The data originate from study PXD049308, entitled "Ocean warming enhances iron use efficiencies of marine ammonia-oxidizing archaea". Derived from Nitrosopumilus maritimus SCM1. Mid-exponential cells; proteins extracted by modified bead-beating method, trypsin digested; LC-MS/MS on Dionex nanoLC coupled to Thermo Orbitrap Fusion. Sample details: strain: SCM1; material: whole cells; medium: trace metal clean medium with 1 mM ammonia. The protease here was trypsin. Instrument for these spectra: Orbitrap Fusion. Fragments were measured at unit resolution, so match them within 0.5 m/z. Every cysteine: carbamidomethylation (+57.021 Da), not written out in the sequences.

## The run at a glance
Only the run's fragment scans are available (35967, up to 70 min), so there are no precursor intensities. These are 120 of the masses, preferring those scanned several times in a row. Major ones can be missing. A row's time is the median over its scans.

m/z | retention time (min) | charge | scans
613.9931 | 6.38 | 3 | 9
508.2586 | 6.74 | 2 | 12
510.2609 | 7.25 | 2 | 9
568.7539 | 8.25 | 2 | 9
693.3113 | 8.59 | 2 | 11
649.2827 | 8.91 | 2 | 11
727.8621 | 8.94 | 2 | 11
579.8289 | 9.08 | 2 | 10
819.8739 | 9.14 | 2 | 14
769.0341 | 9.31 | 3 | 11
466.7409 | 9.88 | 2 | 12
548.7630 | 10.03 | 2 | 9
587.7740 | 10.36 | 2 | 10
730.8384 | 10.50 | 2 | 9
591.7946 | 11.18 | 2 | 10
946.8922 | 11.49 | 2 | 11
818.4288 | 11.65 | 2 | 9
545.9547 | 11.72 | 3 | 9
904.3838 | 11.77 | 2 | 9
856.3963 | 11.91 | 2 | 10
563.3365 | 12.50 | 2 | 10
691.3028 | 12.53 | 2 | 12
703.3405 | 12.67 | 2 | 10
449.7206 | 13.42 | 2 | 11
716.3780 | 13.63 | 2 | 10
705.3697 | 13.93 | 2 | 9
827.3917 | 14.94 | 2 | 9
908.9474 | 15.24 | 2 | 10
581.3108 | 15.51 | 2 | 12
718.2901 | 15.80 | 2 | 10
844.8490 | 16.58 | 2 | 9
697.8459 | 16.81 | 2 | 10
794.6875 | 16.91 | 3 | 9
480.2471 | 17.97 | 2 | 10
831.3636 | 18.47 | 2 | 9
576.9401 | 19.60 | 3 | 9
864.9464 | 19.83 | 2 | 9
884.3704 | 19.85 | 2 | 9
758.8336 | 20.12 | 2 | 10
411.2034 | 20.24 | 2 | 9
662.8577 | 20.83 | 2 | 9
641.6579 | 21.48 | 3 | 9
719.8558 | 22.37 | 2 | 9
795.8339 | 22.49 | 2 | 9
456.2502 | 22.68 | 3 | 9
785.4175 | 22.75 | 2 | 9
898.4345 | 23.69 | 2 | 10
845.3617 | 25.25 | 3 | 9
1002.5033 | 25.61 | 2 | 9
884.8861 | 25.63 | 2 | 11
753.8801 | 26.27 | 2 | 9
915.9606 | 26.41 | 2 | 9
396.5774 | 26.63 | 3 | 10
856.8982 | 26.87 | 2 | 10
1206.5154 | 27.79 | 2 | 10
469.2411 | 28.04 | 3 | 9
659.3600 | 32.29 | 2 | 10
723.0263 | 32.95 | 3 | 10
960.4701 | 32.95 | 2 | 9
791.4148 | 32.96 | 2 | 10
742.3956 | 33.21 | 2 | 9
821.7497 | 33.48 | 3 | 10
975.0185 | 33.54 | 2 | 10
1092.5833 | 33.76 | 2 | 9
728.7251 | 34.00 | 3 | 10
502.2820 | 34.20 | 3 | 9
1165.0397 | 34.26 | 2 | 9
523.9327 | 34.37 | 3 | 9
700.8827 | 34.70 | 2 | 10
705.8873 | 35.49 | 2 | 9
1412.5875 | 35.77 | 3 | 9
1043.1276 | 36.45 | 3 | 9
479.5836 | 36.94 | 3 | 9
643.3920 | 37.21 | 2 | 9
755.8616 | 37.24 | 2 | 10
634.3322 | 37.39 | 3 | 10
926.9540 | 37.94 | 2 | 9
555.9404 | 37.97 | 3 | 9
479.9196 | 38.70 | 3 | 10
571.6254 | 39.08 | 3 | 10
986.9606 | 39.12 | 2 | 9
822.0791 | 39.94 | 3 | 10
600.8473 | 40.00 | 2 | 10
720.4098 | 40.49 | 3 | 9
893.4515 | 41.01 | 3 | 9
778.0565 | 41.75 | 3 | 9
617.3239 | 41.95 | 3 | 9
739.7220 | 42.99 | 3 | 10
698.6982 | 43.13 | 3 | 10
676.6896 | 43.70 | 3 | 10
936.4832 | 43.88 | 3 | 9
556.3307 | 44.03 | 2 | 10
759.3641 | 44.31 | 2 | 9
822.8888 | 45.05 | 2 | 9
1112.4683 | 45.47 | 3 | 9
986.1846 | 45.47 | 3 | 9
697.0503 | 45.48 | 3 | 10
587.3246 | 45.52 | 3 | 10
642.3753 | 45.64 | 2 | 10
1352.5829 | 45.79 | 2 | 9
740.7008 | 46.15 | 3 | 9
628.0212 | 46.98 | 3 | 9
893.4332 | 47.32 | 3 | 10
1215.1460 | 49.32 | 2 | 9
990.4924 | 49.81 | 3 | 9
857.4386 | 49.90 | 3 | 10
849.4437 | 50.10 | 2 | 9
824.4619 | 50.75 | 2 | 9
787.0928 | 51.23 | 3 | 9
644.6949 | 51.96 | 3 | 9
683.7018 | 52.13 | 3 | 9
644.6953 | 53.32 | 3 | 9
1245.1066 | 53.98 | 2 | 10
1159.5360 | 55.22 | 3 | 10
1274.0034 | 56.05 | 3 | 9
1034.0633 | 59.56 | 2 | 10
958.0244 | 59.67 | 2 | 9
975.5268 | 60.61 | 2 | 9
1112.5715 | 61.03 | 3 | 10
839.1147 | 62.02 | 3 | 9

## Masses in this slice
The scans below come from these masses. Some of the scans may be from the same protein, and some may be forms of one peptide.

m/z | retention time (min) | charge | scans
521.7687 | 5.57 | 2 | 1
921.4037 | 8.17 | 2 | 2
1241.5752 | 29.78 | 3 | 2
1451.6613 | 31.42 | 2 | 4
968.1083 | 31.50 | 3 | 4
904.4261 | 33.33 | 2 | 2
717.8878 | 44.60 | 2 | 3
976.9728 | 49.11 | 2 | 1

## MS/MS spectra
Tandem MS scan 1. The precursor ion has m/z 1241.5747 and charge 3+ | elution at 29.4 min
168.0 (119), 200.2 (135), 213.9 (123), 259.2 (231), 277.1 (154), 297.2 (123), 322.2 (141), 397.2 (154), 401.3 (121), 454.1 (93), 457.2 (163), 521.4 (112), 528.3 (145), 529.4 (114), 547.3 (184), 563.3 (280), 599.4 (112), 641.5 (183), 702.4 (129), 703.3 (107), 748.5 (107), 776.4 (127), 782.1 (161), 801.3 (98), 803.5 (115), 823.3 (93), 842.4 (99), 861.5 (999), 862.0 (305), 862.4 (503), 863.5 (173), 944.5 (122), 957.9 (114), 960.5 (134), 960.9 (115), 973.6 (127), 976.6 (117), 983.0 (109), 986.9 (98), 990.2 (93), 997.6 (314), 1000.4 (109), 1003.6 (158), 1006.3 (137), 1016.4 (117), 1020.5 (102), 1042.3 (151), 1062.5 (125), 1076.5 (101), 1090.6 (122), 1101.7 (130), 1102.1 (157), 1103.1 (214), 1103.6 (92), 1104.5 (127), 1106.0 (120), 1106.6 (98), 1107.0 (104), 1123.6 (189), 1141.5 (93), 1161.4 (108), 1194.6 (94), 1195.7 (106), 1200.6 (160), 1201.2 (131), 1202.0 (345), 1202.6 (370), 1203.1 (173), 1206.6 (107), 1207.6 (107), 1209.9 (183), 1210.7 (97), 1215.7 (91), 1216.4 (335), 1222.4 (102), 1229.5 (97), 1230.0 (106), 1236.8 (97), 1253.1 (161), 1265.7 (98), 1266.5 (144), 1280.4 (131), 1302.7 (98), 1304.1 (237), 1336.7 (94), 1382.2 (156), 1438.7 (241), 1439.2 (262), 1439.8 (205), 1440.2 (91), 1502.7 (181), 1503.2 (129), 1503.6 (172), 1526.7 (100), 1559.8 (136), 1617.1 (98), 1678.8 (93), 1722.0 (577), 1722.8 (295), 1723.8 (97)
Top candidate: VNYNDLGADGVTTPVSDQEDAPSHSGVVSLDADSYK
Confidence in the match: strong, 90%
Protein: Uncharacterized protein (Nmar_1201, A9A5U2)
Peak identities: b2+ 213.9, y3+ 397.2, b6-NH3+ 702.4, b7+ 776.4, b9-H2O+ 944.5, y9+ 997.6, y23++ 1202.0, y24++ 1253.1, y28++ 1438.7, y30++ 1502.7, y32++ 1617.1

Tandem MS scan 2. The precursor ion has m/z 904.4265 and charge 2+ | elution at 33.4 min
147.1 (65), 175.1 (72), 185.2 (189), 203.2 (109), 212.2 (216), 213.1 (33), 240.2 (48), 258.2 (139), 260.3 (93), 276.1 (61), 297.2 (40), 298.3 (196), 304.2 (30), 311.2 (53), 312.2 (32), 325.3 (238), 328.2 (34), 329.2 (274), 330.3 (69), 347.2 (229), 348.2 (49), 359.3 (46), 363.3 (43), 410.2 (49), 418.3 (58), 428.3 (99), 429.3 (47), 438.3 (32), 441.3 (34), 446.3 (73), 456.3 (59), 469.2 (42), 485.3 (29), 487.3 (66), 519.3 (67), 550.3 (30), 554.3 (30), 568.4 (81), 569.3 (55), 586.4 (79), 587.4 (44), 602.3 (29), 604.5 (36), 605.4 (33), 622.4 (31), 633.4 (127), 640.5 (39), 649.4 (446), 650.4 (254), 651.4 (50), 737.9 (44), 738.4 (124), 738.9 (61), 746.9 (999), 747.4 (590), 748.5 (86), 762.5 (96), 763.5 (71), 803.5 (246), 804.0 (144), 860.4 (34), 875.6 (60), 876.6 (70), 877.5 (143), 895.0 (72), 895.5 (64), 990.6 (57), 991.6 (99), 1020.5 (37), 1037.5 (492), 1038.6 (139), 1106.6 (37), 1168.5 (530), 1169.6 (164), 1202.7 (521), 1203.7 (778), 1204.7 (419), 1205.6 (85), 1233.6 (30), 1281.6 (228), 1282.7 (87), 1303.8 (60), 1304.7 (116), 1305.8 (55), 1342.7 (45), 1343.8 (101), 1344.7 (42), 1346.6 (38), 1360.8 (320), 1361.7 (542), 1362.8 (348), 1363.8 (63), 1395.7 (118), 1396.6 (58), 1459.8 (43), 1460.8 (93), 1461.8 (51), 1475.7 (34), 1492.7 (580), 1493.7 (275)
Top candidate: TTLPNLMCEDNCVLK
Confidence in the match: very strong, 99%
Protein: Uncharacterized protein (Nmar_1201, A9A5U2)
Peak identities: y1+ 147.1, a2+ 175.1, b2-H2O+ 185.2, b2+ 203.2, y2+ 260.3, b3-H2O+ 298.3, y3+ 359.3, y4+ 519.3, b6-H2O+ 622.4, y5+ 633.4, b6+ 640.5, y12++ 746.9, y13++ 803.5, y7-NH3+ 860.4, y7+ 877.5, precursor-H2O++ 895.5, y8-NH3+ 1020.5, y8+ 1037.5, y8+ 13C 1038.6, y9+ 1168.5, y9+ 13C 1169.6, y10+ 1281.6, y10+ 13C 1282.7, y11+ 1395.7, y11+ 13C 1396.6, y12-NH3+ 1475.7, y12+ 1492.7, y12+ 13C 1493.7

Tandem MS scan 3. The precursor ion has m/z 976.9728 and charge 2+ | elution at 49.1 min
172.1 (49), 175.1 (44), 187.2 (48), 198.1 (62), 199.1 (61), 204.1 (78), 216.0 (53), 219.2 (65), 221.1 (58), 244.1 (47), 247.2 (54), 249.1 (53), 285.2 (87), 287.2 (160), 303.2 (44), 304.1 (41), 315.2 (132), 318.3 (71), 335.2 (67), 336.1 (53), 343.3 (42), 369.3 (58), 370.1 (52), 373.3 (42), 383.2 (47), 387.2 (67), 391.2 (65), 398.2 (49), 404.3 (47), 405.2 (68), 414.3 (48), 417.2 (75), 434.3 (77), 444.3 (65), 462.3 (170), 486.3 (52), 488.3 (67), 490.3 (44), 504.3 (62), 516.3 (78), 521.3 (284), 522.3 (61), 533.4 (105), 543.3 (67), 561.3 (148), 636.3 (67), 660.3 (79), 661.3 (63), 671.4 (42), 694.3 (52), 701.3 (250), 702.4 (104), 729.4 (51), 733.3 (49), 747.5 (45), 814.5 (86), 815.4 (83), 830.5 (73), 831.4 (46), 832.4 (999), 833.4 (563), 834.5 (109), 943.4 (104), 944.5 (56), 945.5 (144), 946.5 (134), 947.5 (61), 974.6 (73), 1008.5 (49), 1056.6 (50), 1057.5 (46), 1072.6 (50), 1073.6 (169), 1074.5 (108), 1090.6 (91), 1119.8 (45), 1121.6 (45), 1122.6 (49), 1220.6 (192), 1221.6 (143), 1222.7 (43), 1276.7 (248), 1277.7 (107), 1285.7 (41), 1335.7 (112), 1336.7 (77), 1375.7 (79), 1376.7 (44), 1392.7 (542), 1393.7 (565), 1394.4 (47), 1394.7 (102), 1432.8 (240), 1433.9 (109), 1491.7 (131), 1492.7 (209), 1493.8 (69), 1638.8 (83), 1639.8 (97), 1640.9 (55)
Top candidate: ASGVFVGDFQIPVDWCR
Confidence in the match: very strong, 99%
Protein: Uncharacterized protein (Nmar_1201, A9A5U2)
Peak identities: y1+ 175.1, b3-H2O+ 198.1, b3+ 216.0, a4+ 287.2, b4+ 315.2, y2+ 335.2, a5+ 434.3, b5-H2O+ 444.3, b5+ 462.3, y3-NH3+ 504.3, y3+ 521.3, y3+ 13C 522.3, a6+ 533.4, b6-H2O+ 543.3, b6+ 561.3, y4+ 636.3, b8+ 733.3, y6-H2O+ 814.5, y6+ 832.4, y6+ 13C 833.4, y7+ 945.5, b10+ 1008.5, y8-NH3+ 1056.6, y8+ 1073.6, y8+ 13C 1074.5, b11+ 1121.6, y9+ 1220.6, y9+ 13C 1221.6, y10+ 1335.7, y10+ 13C 1336.7, y11-NH3+ 1375.7, y11-NH3+ 13C 1376.7, y11+ 1392.7, y11+ 13C 1393.7, b14+ 1432.8, b14+ 13C 1433.9, y12+ 1491.7, y13+ 1638.8, y13+ 13C 1639.8

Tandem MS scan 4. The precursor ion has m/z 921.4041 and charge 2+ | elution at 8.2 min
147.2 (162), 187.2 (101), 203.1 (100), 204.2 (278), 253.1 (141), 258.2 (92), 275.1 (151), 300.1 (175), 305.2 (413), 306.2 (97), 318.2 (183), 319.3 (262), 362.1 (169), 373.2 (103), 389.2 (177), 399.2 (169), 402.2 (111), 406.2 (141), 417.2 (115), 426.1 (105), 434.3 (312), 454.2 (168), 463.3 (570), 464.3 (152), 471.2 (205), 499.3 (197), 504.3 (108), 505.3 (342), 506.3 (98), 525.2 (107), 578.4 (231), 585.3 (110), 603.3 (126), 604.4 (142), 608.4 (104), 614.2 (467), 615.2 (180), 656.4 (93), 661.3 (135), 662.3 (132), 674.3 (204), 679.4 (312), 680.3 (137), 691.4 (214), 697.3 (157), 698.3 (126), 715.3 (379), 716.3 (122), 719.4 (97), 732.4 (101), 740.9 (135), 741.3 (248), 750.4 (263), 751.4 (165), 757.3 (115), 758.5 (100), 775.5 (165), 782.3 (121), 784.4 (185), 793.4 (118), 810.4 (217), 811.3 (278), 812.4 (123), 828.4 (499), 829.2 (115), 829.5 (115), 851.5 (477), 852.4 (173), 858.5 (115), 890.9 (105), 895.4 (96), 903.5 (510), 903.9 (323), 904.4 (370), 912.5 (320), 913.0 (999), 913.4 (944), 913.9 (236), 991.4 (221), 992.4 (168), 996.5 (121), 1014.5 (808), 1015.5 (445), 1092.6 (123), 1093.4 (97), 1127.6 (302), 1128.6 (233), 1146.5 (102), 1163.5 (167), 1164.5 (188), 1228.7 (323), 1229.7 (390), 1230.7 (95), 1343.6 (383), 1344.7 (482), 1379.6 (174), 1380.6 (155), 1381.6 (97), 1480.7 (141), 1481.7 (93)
Top candidate: CNSHDTIYTATDGTTGK
Confidence in the match: very strong, 99%
Protein: Uncharacterized protein (Nmar_1201, A9A5U2)
Peak identities: y1+ 147.2, y2-NH3+ 187.2, y2+ 204.2, b2-NH3+ 258.2, b2+ 275.1, y3+ 305.2, b3+ 362.1, y4-NH3+ 389.2, y4+ 406.2, y5+ 463.3, y5+ 13C 464.3, a4+ 471.2, b4+ 499.3, y6+ 578.4, b5+ 614.2, b5+ 13C 615.2, y7+ 679.4, y7+ 13C 680.3, b6-H2O+ 697.3, b6+ 715.3, b6+ 13C 716.3, y14++ 740.9, y8+ 750.4, y8+ 13C 751.4, y15++ 784.4, b7-H2O+ 810.4, b7-NH3+ 811.3, b7-NH3+ 13C 812.4, b7+ 828.4, b7+ 13C 829.2, y9+ 851.5, y9+ 13C 852.4, precursor-H2O++ 912.5, b8+ 991.4, b8+ 13C 992.4, y10-H2O+ 996.5, y10+ 1014.5, y10+ 13C 1015.5, b9+ 1092.6, y11+ 1127.6, y11+ 13C 1128.6, b10-NH3+ 1146.5, b10+ 1163.5, y12+ 1228.7, y13+ 1343.6, b12+ 1379.6, b12+ 13C 1380.6, y14+ 1480.7, y14+ 13C 1481.7

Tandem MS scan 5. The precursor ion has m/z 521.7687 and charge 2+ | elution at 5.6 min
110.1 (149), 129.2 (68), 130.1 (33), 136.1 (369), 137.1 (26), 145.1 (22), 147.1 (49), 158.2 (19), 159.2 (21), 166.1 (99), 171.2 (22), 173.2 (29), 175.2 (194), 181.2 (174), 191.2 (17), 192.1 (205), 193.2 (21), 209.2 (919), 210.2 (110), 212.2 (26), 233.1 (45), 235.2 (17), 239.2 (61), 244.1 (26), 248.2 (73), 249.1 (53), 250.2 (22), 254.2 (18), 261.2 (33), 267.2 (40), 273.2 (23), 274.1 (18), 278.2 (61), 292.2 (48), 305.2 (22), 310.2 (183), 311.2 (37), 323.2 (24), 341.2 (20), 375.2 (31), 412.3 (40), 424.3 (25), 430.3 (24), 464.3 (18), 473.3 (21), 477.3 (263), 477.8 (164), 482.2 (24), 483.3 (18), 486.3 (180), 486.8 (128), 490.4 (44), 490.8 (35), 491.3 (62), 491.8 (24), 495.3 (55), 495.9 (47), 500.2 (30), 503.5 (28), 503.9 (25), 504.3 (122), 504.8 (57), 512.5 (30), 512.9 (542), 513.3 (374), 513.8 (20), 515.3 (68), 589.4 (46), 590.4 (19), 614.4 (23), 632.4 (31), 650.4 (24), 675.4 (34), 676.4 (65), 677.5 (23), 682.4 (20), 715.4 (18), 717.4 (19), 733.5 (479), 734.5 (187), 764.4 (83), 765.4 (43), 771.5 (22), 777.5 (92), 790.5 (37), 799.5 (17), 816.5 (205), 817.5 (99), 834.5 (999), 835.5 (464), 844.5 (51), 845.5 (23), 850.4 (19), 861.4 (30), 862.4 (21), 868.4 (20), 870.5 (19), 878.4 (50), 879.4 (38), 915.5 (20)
Top candidate: AHTGSVSLDR
Confidence in the match: very strong, 99%
Protein: Uncharacterized protein (Nmar_1201, A9A5U2)
Peak identities: H immonium 110.1, y1+ 175.2, a2+ 181.2, b2-H2O+ 191.2, b2-NH3+ 192.1, b2+ 209.2, y2-NH3+ 273.2, b3-H2O+ 292.2, b3+ 310.2, y4-NH3+ 473.3, y9-H2O++ 477.3, y9++ 486.3, y4+ 490.4, precursor-H2O++ 512.9, y5+ 589.4, y5+ 13C 590.4, y6+ 676.4, y6+ 13C 677.5, y7+ 733.5, y7+ 13C 734.5, y8-H2O+ 816.5, y8+ 834.5, y8+ 13C 835.5, b9-H2O+ 850.4, b9+ 868.4

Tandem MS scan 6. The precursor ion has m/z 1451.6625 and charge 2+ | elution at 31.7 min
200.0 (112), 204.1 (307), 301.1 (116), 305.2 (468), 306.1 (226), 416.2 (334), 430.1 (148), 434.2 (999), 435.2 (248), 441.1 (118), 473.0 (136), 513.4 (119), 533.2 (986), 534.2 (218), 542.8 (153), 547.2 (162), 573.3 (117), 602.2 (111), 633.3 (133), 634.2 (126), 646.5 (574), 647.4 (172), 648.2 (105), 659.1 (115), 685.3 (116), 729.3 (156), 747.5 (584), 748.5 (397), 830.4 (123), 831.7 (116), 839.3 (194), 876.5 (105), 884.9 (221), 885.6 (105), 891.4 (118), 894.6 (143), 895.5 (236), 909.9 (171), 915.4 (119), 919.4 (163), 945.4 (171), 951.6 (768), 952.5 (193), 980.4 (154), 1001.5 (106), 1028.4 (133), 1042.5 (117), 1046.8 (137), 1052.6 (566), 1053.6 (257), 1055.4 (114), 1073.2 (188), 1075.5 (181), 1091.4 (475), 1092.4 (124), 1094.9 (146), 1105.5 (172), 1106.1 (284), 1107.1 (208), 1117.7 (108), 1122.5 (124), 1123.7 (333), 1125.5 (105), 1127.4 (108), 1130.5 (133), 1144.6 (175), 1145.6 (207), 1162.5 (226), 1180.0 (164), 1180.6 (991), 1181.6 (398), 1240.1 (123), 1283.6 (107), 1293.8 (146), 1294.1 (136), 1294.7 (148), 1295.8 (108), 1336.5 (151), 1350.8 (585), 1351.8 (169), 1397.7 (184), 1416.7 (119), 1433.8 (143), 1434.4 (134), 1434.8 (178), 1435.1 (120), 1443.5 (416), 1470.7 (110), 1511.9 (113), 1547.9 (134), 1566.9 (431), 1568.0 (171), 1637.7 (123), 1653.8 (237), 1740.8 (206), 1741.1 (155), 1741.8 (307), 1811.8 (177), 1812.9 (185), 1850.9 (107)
Top candidate: TAQGTCDDNQASSDTGLGATGFTLVETGK
Confidence in the match: very strong, 99%
Protein: Uncharacterized protein (Nmar_1201, A9A5U2)
Peak identities: y2+ 204.1, b3+ 301.1, y3+ 305.2, y4+ 434.2, y4+ 13C 435.2, y5+ 533.2, y5+ 13C 534.2, b6-NH3+ 602.2, y6+ 646.5, y6+ 13C 647.4, y7+ 747.5, y8+ 894.6, b9-H2O+ 945.4, y9+ 951.6, y9+ 13C 952.5, y10+ 1052.6, y10+ 13C 1053.6, b10+ 1091.4, b10+ 13C 1092.4, y11+ 1123.7, b11-H2O+ 1144.6, b11-NH3+ 1145.6, b11+ 1162.5, y12+ 1180.6, y12+ 13C 1181.6, y13+ 1293.8, b13+ 1336.5, y14+ 1350.8, y14+ 13C 1351.8, y15-NH3+ 1434.8, precursor-NH3++ 1443.5, y16+ 1566.9, y16+ 13C 1568.0, y17+ 1653.8, y19+ 1811.8, y19+ 13C 1812.9, b19+ 1850.9

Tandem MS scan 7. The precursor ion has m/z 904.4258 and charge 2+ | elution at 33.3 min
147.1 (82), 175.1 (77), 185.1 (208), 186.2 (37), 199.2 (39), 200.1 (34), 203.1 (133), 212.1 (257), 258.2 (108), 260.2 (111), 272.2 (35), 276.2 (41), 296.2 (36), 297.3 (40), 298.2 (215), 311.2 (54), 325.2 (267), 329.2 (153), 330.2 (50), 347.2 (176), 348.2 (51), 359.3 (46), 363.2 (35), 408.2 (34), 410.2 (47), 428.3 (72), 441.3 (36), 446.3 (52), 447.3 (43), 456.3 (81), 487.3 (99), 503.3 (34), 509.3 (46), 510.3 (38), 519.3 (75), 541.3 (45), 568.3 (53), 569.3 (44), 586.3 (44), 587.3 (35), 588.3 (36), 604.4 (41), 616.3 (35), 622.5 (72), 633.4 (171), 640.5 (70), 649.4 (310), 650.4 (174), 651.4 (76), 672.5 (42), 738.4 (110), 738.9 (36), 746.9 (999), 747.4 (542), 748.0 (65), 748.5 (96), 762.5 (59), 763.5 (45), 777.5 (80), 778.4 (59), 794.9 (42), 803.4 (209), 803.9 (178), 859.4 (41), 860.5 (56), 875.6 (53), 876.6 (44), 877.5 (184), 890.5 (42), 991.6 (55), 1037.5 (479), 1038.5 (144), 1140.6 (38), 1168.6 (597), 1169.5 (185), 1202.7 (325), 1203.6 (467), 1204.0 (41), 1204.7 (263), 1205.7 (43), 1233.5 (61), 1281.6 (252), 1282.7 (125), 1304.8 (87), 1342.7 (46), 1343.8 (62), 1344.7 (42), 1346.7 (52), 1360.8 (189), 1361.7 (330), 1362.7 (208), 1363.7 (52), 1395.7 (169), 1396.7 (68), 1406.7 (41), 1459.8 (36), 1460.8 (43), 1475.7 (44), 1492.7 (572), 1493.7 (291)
The same precursor as scan 2 and at about the same time. The peaks in common include that scan's y7+, y8+, y9+, y10+, y11+, y12+, y12++ and y13++.
Top candidate: TTLPNLMCEDNCVLK
Confidence in the match: very strong, 99%
Protein: Uncharacterized protein (Nmar_1201, A9A5U2)
Peak identities: y1+ 147.1, a2+ 175.1, b2-H2O+ 185.1, b2+ 203.1, y2+ 260.2, b3-H2O+ 298.2, y3+ 359.3, b5-H2O+ 509.3, y5-NH3+ 616.3, b6-H2O+ 622.5, y5+ 633.4, b6+ 640.5, y12++ 746.9, y6+ 748.5, y13++ 803.4, y7-H2O+ 859.4, y7-NH3+ 860.5, y7+ 877.5, y8+ 1037.5, y8+ 13C 1038.5, y9+ 1168.6, y9+ 13C 1169.5, y10+ 1281.6, y10+ 13C 1282.7, y11+ 1395.7, y11+ 13C 1396.7, y12-NH3+ 1475.7, y12+ 1492.7, y12+ 13C 1493.7

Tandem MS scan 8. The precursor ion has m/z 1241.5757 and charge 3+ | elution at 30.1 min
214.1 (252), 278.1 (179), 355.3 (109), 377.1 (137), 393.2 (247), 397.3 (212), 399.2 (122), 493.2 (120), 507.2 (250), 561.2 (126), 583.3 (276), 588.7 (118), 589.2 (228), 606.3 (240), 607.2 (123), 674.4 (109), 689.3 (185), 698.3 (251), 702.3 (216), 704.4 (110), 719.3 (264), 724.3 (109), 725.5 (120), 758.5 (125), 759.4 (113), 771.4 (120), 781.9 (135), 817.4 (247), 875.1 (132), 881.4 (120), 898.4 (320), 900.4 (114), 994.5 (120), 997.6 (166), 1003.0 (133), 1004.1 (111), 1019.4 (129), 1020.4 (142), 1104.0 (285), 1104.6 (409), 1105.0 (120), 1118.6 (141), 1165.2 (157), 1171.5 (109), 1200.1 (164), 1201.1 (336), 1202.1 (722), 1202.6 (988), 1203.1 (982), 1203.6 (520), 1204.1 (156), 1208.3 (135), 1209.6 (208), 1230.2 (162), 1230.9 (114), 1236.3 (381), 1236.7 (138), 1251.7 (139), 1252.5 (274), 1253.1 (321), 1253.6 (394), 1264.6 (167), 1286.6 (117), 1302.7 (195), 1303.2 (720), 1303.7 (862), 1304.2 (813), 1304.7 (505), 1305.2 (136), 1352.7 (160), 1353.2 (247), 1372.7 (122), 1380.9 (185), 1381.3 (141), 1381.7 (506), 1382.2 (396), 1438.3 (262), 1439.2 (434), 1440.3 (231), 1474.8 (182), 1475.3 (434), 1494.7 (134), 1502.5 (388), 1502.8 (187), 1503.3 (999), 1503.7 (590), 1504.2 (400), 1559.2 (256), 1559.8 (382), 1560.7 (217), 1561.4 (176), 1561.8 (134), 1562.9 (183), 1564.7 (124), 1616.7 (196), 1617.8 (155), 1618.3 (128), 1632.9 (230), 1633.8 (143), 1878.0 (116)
Same precursor as scan 1. The peaks in common include scan 1's b2+, y3+, y9+, y23++, y30++ and y32++.
Top candidate: VNYNDLGADGVTTPVSDQEDAPSHSGVVSLDADSYK
Confidence in the match: very strong, 99%
Protein: Uncharacterized protein (Nmar_1201, A9A5U2)
Peak identities: b2+ 214.1, b3+ 377.1, y3+ 397.3, y5+ 583.3, b5-NH3+ 589.2, b5+ 606.3, b5+ 13C 607.2, y13++ 689.3, y6+ 698.3, b6-NH3+ 702.3, b6+ 719.3, y8-NH3+ 881.4, y8+ 898.4, y9+ 997.6, y19++ 1003.0, b10+ 1019.4, y21++ 1104.0, b11+ 1118.6, y23++ 1202.1, y24++ 1252.5, b13-H2O+ 1302.7, y25++ 1303.2, y26++ 1352.7, y27++ 1381.3, y30++ 1502.5, y31++ 1559.2, y32++ 1616.7, y16+ 1632.9, y16+ 13C 1633.8

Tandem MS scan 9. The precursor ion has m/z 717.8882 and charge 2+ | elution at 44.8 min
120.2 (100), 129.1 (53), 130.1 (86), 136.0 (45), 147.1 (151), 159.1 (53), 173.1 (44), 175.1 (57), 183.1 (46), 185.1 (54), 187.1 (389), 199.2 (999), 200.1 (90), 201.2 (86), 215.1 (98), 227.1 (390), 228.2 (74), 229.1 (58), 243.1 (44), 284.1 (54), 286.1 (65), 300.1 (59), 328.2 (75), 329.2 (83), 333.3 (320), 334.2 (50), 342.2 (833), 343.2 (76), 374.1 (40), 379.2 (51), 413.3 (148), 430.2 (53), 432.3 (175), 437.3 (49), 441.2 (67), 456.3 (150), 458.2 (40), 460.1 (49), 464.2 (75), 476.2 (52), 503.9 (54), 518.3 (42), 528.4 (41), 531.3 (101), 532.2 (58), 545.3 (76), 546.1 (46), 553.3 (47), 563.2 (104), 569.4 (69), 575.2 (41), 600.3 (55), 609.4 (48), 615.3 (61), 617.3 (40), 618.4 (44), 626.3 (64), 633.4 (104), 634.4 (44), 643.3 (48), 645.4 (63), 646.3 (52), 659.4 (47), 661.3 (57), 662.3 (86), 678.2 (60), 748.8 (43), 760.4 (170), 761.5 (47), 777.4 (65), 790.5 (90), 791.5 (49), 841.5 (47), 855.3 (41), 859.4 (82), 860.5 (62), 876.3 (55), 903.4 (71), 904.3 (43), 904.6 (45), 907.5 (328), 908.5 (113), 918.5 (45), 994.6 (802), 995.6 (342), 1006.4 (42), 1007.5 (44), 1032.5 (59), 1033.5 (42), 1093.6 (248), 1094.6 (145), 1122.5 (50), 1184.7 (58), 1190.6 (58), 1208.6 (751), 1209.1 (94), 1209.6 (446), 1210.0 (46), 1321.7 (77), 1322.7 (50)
Top candidate: LLDVSFNDVVWK
Confidence in the match: very strong, 99%
Protein: Uncharacterized protein (Nmar_1201, A9A5U2)
Peak identities: F immonium 120.2, y1-H2O+ 129.1, y1-NH3+ 130.1, y1+ 147.1, W immonium 159.1, a2+ 199.2, b2+ 227.1, y2+ 333.3, b3+ 342.2, a4+ 413.3, y3+ 432.3, b5+ 528.4, y4+ 531.3, y6+ 760.4, y7+ 907.5, y7+ 13C 908.5, y8+ 994.6, y8+ 13C 995.6, y9+ 1093.6, y9+ 13C 1094.6, y10-H2O+ 1190.6, y10+ 1208.6, y11+ 1321.7, y11+ 13C 1322.7

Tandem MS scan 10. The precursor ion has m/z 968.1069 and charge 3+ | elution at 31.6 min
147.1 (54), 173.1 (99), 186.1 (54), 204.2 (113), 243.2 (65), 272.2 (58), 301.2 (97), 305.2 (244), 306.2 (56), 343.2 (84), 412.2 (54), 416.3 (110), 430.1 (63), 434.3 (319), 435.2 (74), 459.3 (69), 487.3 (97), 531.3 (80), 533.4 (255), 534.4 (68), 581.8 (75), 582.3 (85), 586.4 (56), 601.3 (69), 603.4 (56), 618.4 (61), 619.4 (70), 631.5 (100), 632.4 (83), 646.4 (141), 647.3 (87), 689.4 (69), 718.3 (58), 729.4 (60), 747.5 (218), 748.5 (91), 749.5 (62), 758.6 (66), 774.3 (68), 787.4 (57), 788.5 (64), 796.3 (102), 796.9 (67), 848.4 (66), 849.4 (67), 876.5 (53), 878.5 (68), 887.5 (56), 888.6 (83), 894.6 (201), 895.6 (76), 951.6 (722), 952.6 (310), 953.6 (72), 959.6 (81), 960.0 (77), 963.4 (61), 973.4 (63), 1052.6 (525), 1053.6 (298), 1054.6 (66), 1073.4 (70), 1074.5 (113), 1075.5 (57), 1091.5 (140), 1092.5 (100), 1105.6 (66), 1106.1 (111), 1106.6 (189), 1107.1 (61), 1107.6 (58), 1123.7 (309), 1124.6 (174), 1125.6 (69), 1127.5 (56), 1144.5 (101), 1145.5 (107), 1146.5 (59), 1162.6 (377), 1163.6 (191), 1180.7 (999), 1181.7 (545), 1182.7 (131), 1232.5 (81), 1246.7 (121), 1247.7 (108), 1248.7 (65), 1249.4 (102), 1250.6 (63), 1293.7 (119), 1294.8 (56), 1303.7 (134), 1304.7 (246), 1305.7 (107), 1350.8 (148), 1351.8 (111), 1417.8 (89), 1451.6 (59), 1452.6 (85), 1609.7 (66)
Same neutral mass as scan 6, in a different charge state and at about the same time. The peaks in common include that scan's y7+, y8+, y9+, y10+, y11+, y12+, y13+ and y14+.
Top candidate: TAQGTCDDNQASSDTGLGATGFTLVETGK
Confidence in the match: very strong, 99%
Protein: Uncharacterized protein (Nmar_1201, A9A5U2)
Peak identities: y1+ 147.1, b2+ 173.1, y2-H2O+ 186.1, y2+ 204.2, b3+ 301.2, y3+ 305.2, y4-H2O+ 416.3, y4+ 434.3, y4+ 13C 435.2, b5+ 459.3, y5+ 533.4, y5+ 13C 534.4, b6-H2O+ 601.3, b6+ 619.4, y6+ 646.4, y7-H2O+ 729.4, y7+ 747.5, y7+ 13C 748.5, b16-H2O++ 796.3, b8+ 849.4, y8-H2O+ 876.5, y8+ 894.6, y8+ 13C 895.6, y9+ 951.6, y9+ 13C 952.6, b9+ 963.4, y10+ 1052.6, y10+ 13C 1053.6, b10-H2O+ 1073.4, b10-NH3+ 1074.5, b10-NH3+ 13C 1075.5, b10+ 1091.5, b10+ 13C 1092.5, y11-H2O+ 1105.6, y11-NH3+ 1106.6, y11+ 1123.7, y11+ 13C 1124.6, b11-H2O+ 1144.5, b11-NH3+ 1145.5, b11-NH3+ 13C 1146.5, b11+ 1162.6, b11+ 13C 1163.6, y12+ 1180.7, y12+ 13C 1181.7, b12-NH3+ 1232.5, b12+ 1249.4, b12+ 13C 1250.6, y13+ 1293.7, y13+ 13C 1294.8, y14+ 1350.8, y14+ 13C 1351.8, b14+ 1451.6, b16+ 1609.7

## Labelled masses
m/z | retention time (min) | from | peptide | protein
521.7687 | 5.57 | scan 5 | AHTGSVSLDR | Uncharacterized protein (A9A5U2)
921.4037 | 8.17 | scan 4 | CNSHDTIYTATDGTTGK | Uncharacterized protein (A9A5U2)
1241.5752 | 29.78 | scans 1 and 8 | VNYNDLGADGVTTPVSDQEDAPSHSGVVSLDADSYK | Uncharacterized protein (A9A5U2)
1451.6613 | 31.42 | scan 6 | TAQGTCDDNQASSDTGLGATGFTLVETGK | Uncharacterized protein (A9A5U2)
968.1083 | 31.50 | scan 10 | TAQGTCDDNQASSDTGLGATGFTLVETGK | Uncharacterized protein (A9A5U2)
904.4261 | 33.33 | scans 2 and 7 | TTLPNLMCEDNCVLK | Uncharacterized protein (A9A5U2)
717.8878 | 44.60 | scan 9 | LLDVSFNDVVWK | Uncharacterized protein (A9A5U2)
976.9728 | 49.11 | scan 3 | ASGVFVGDFQIPVDWCR | Uncharacterized protein (A9A5U2)

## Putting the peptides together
- Scans 1, 2, 3, 4, 5, 6, 7, 8, 9 and 10: 7 peptides of Uncharacterized protein (Nmar_1201, A9A5U2). These scans cover residues 333-347, 800-835, 889-946, 985-994 and 1140-1156 of its 1708 residues.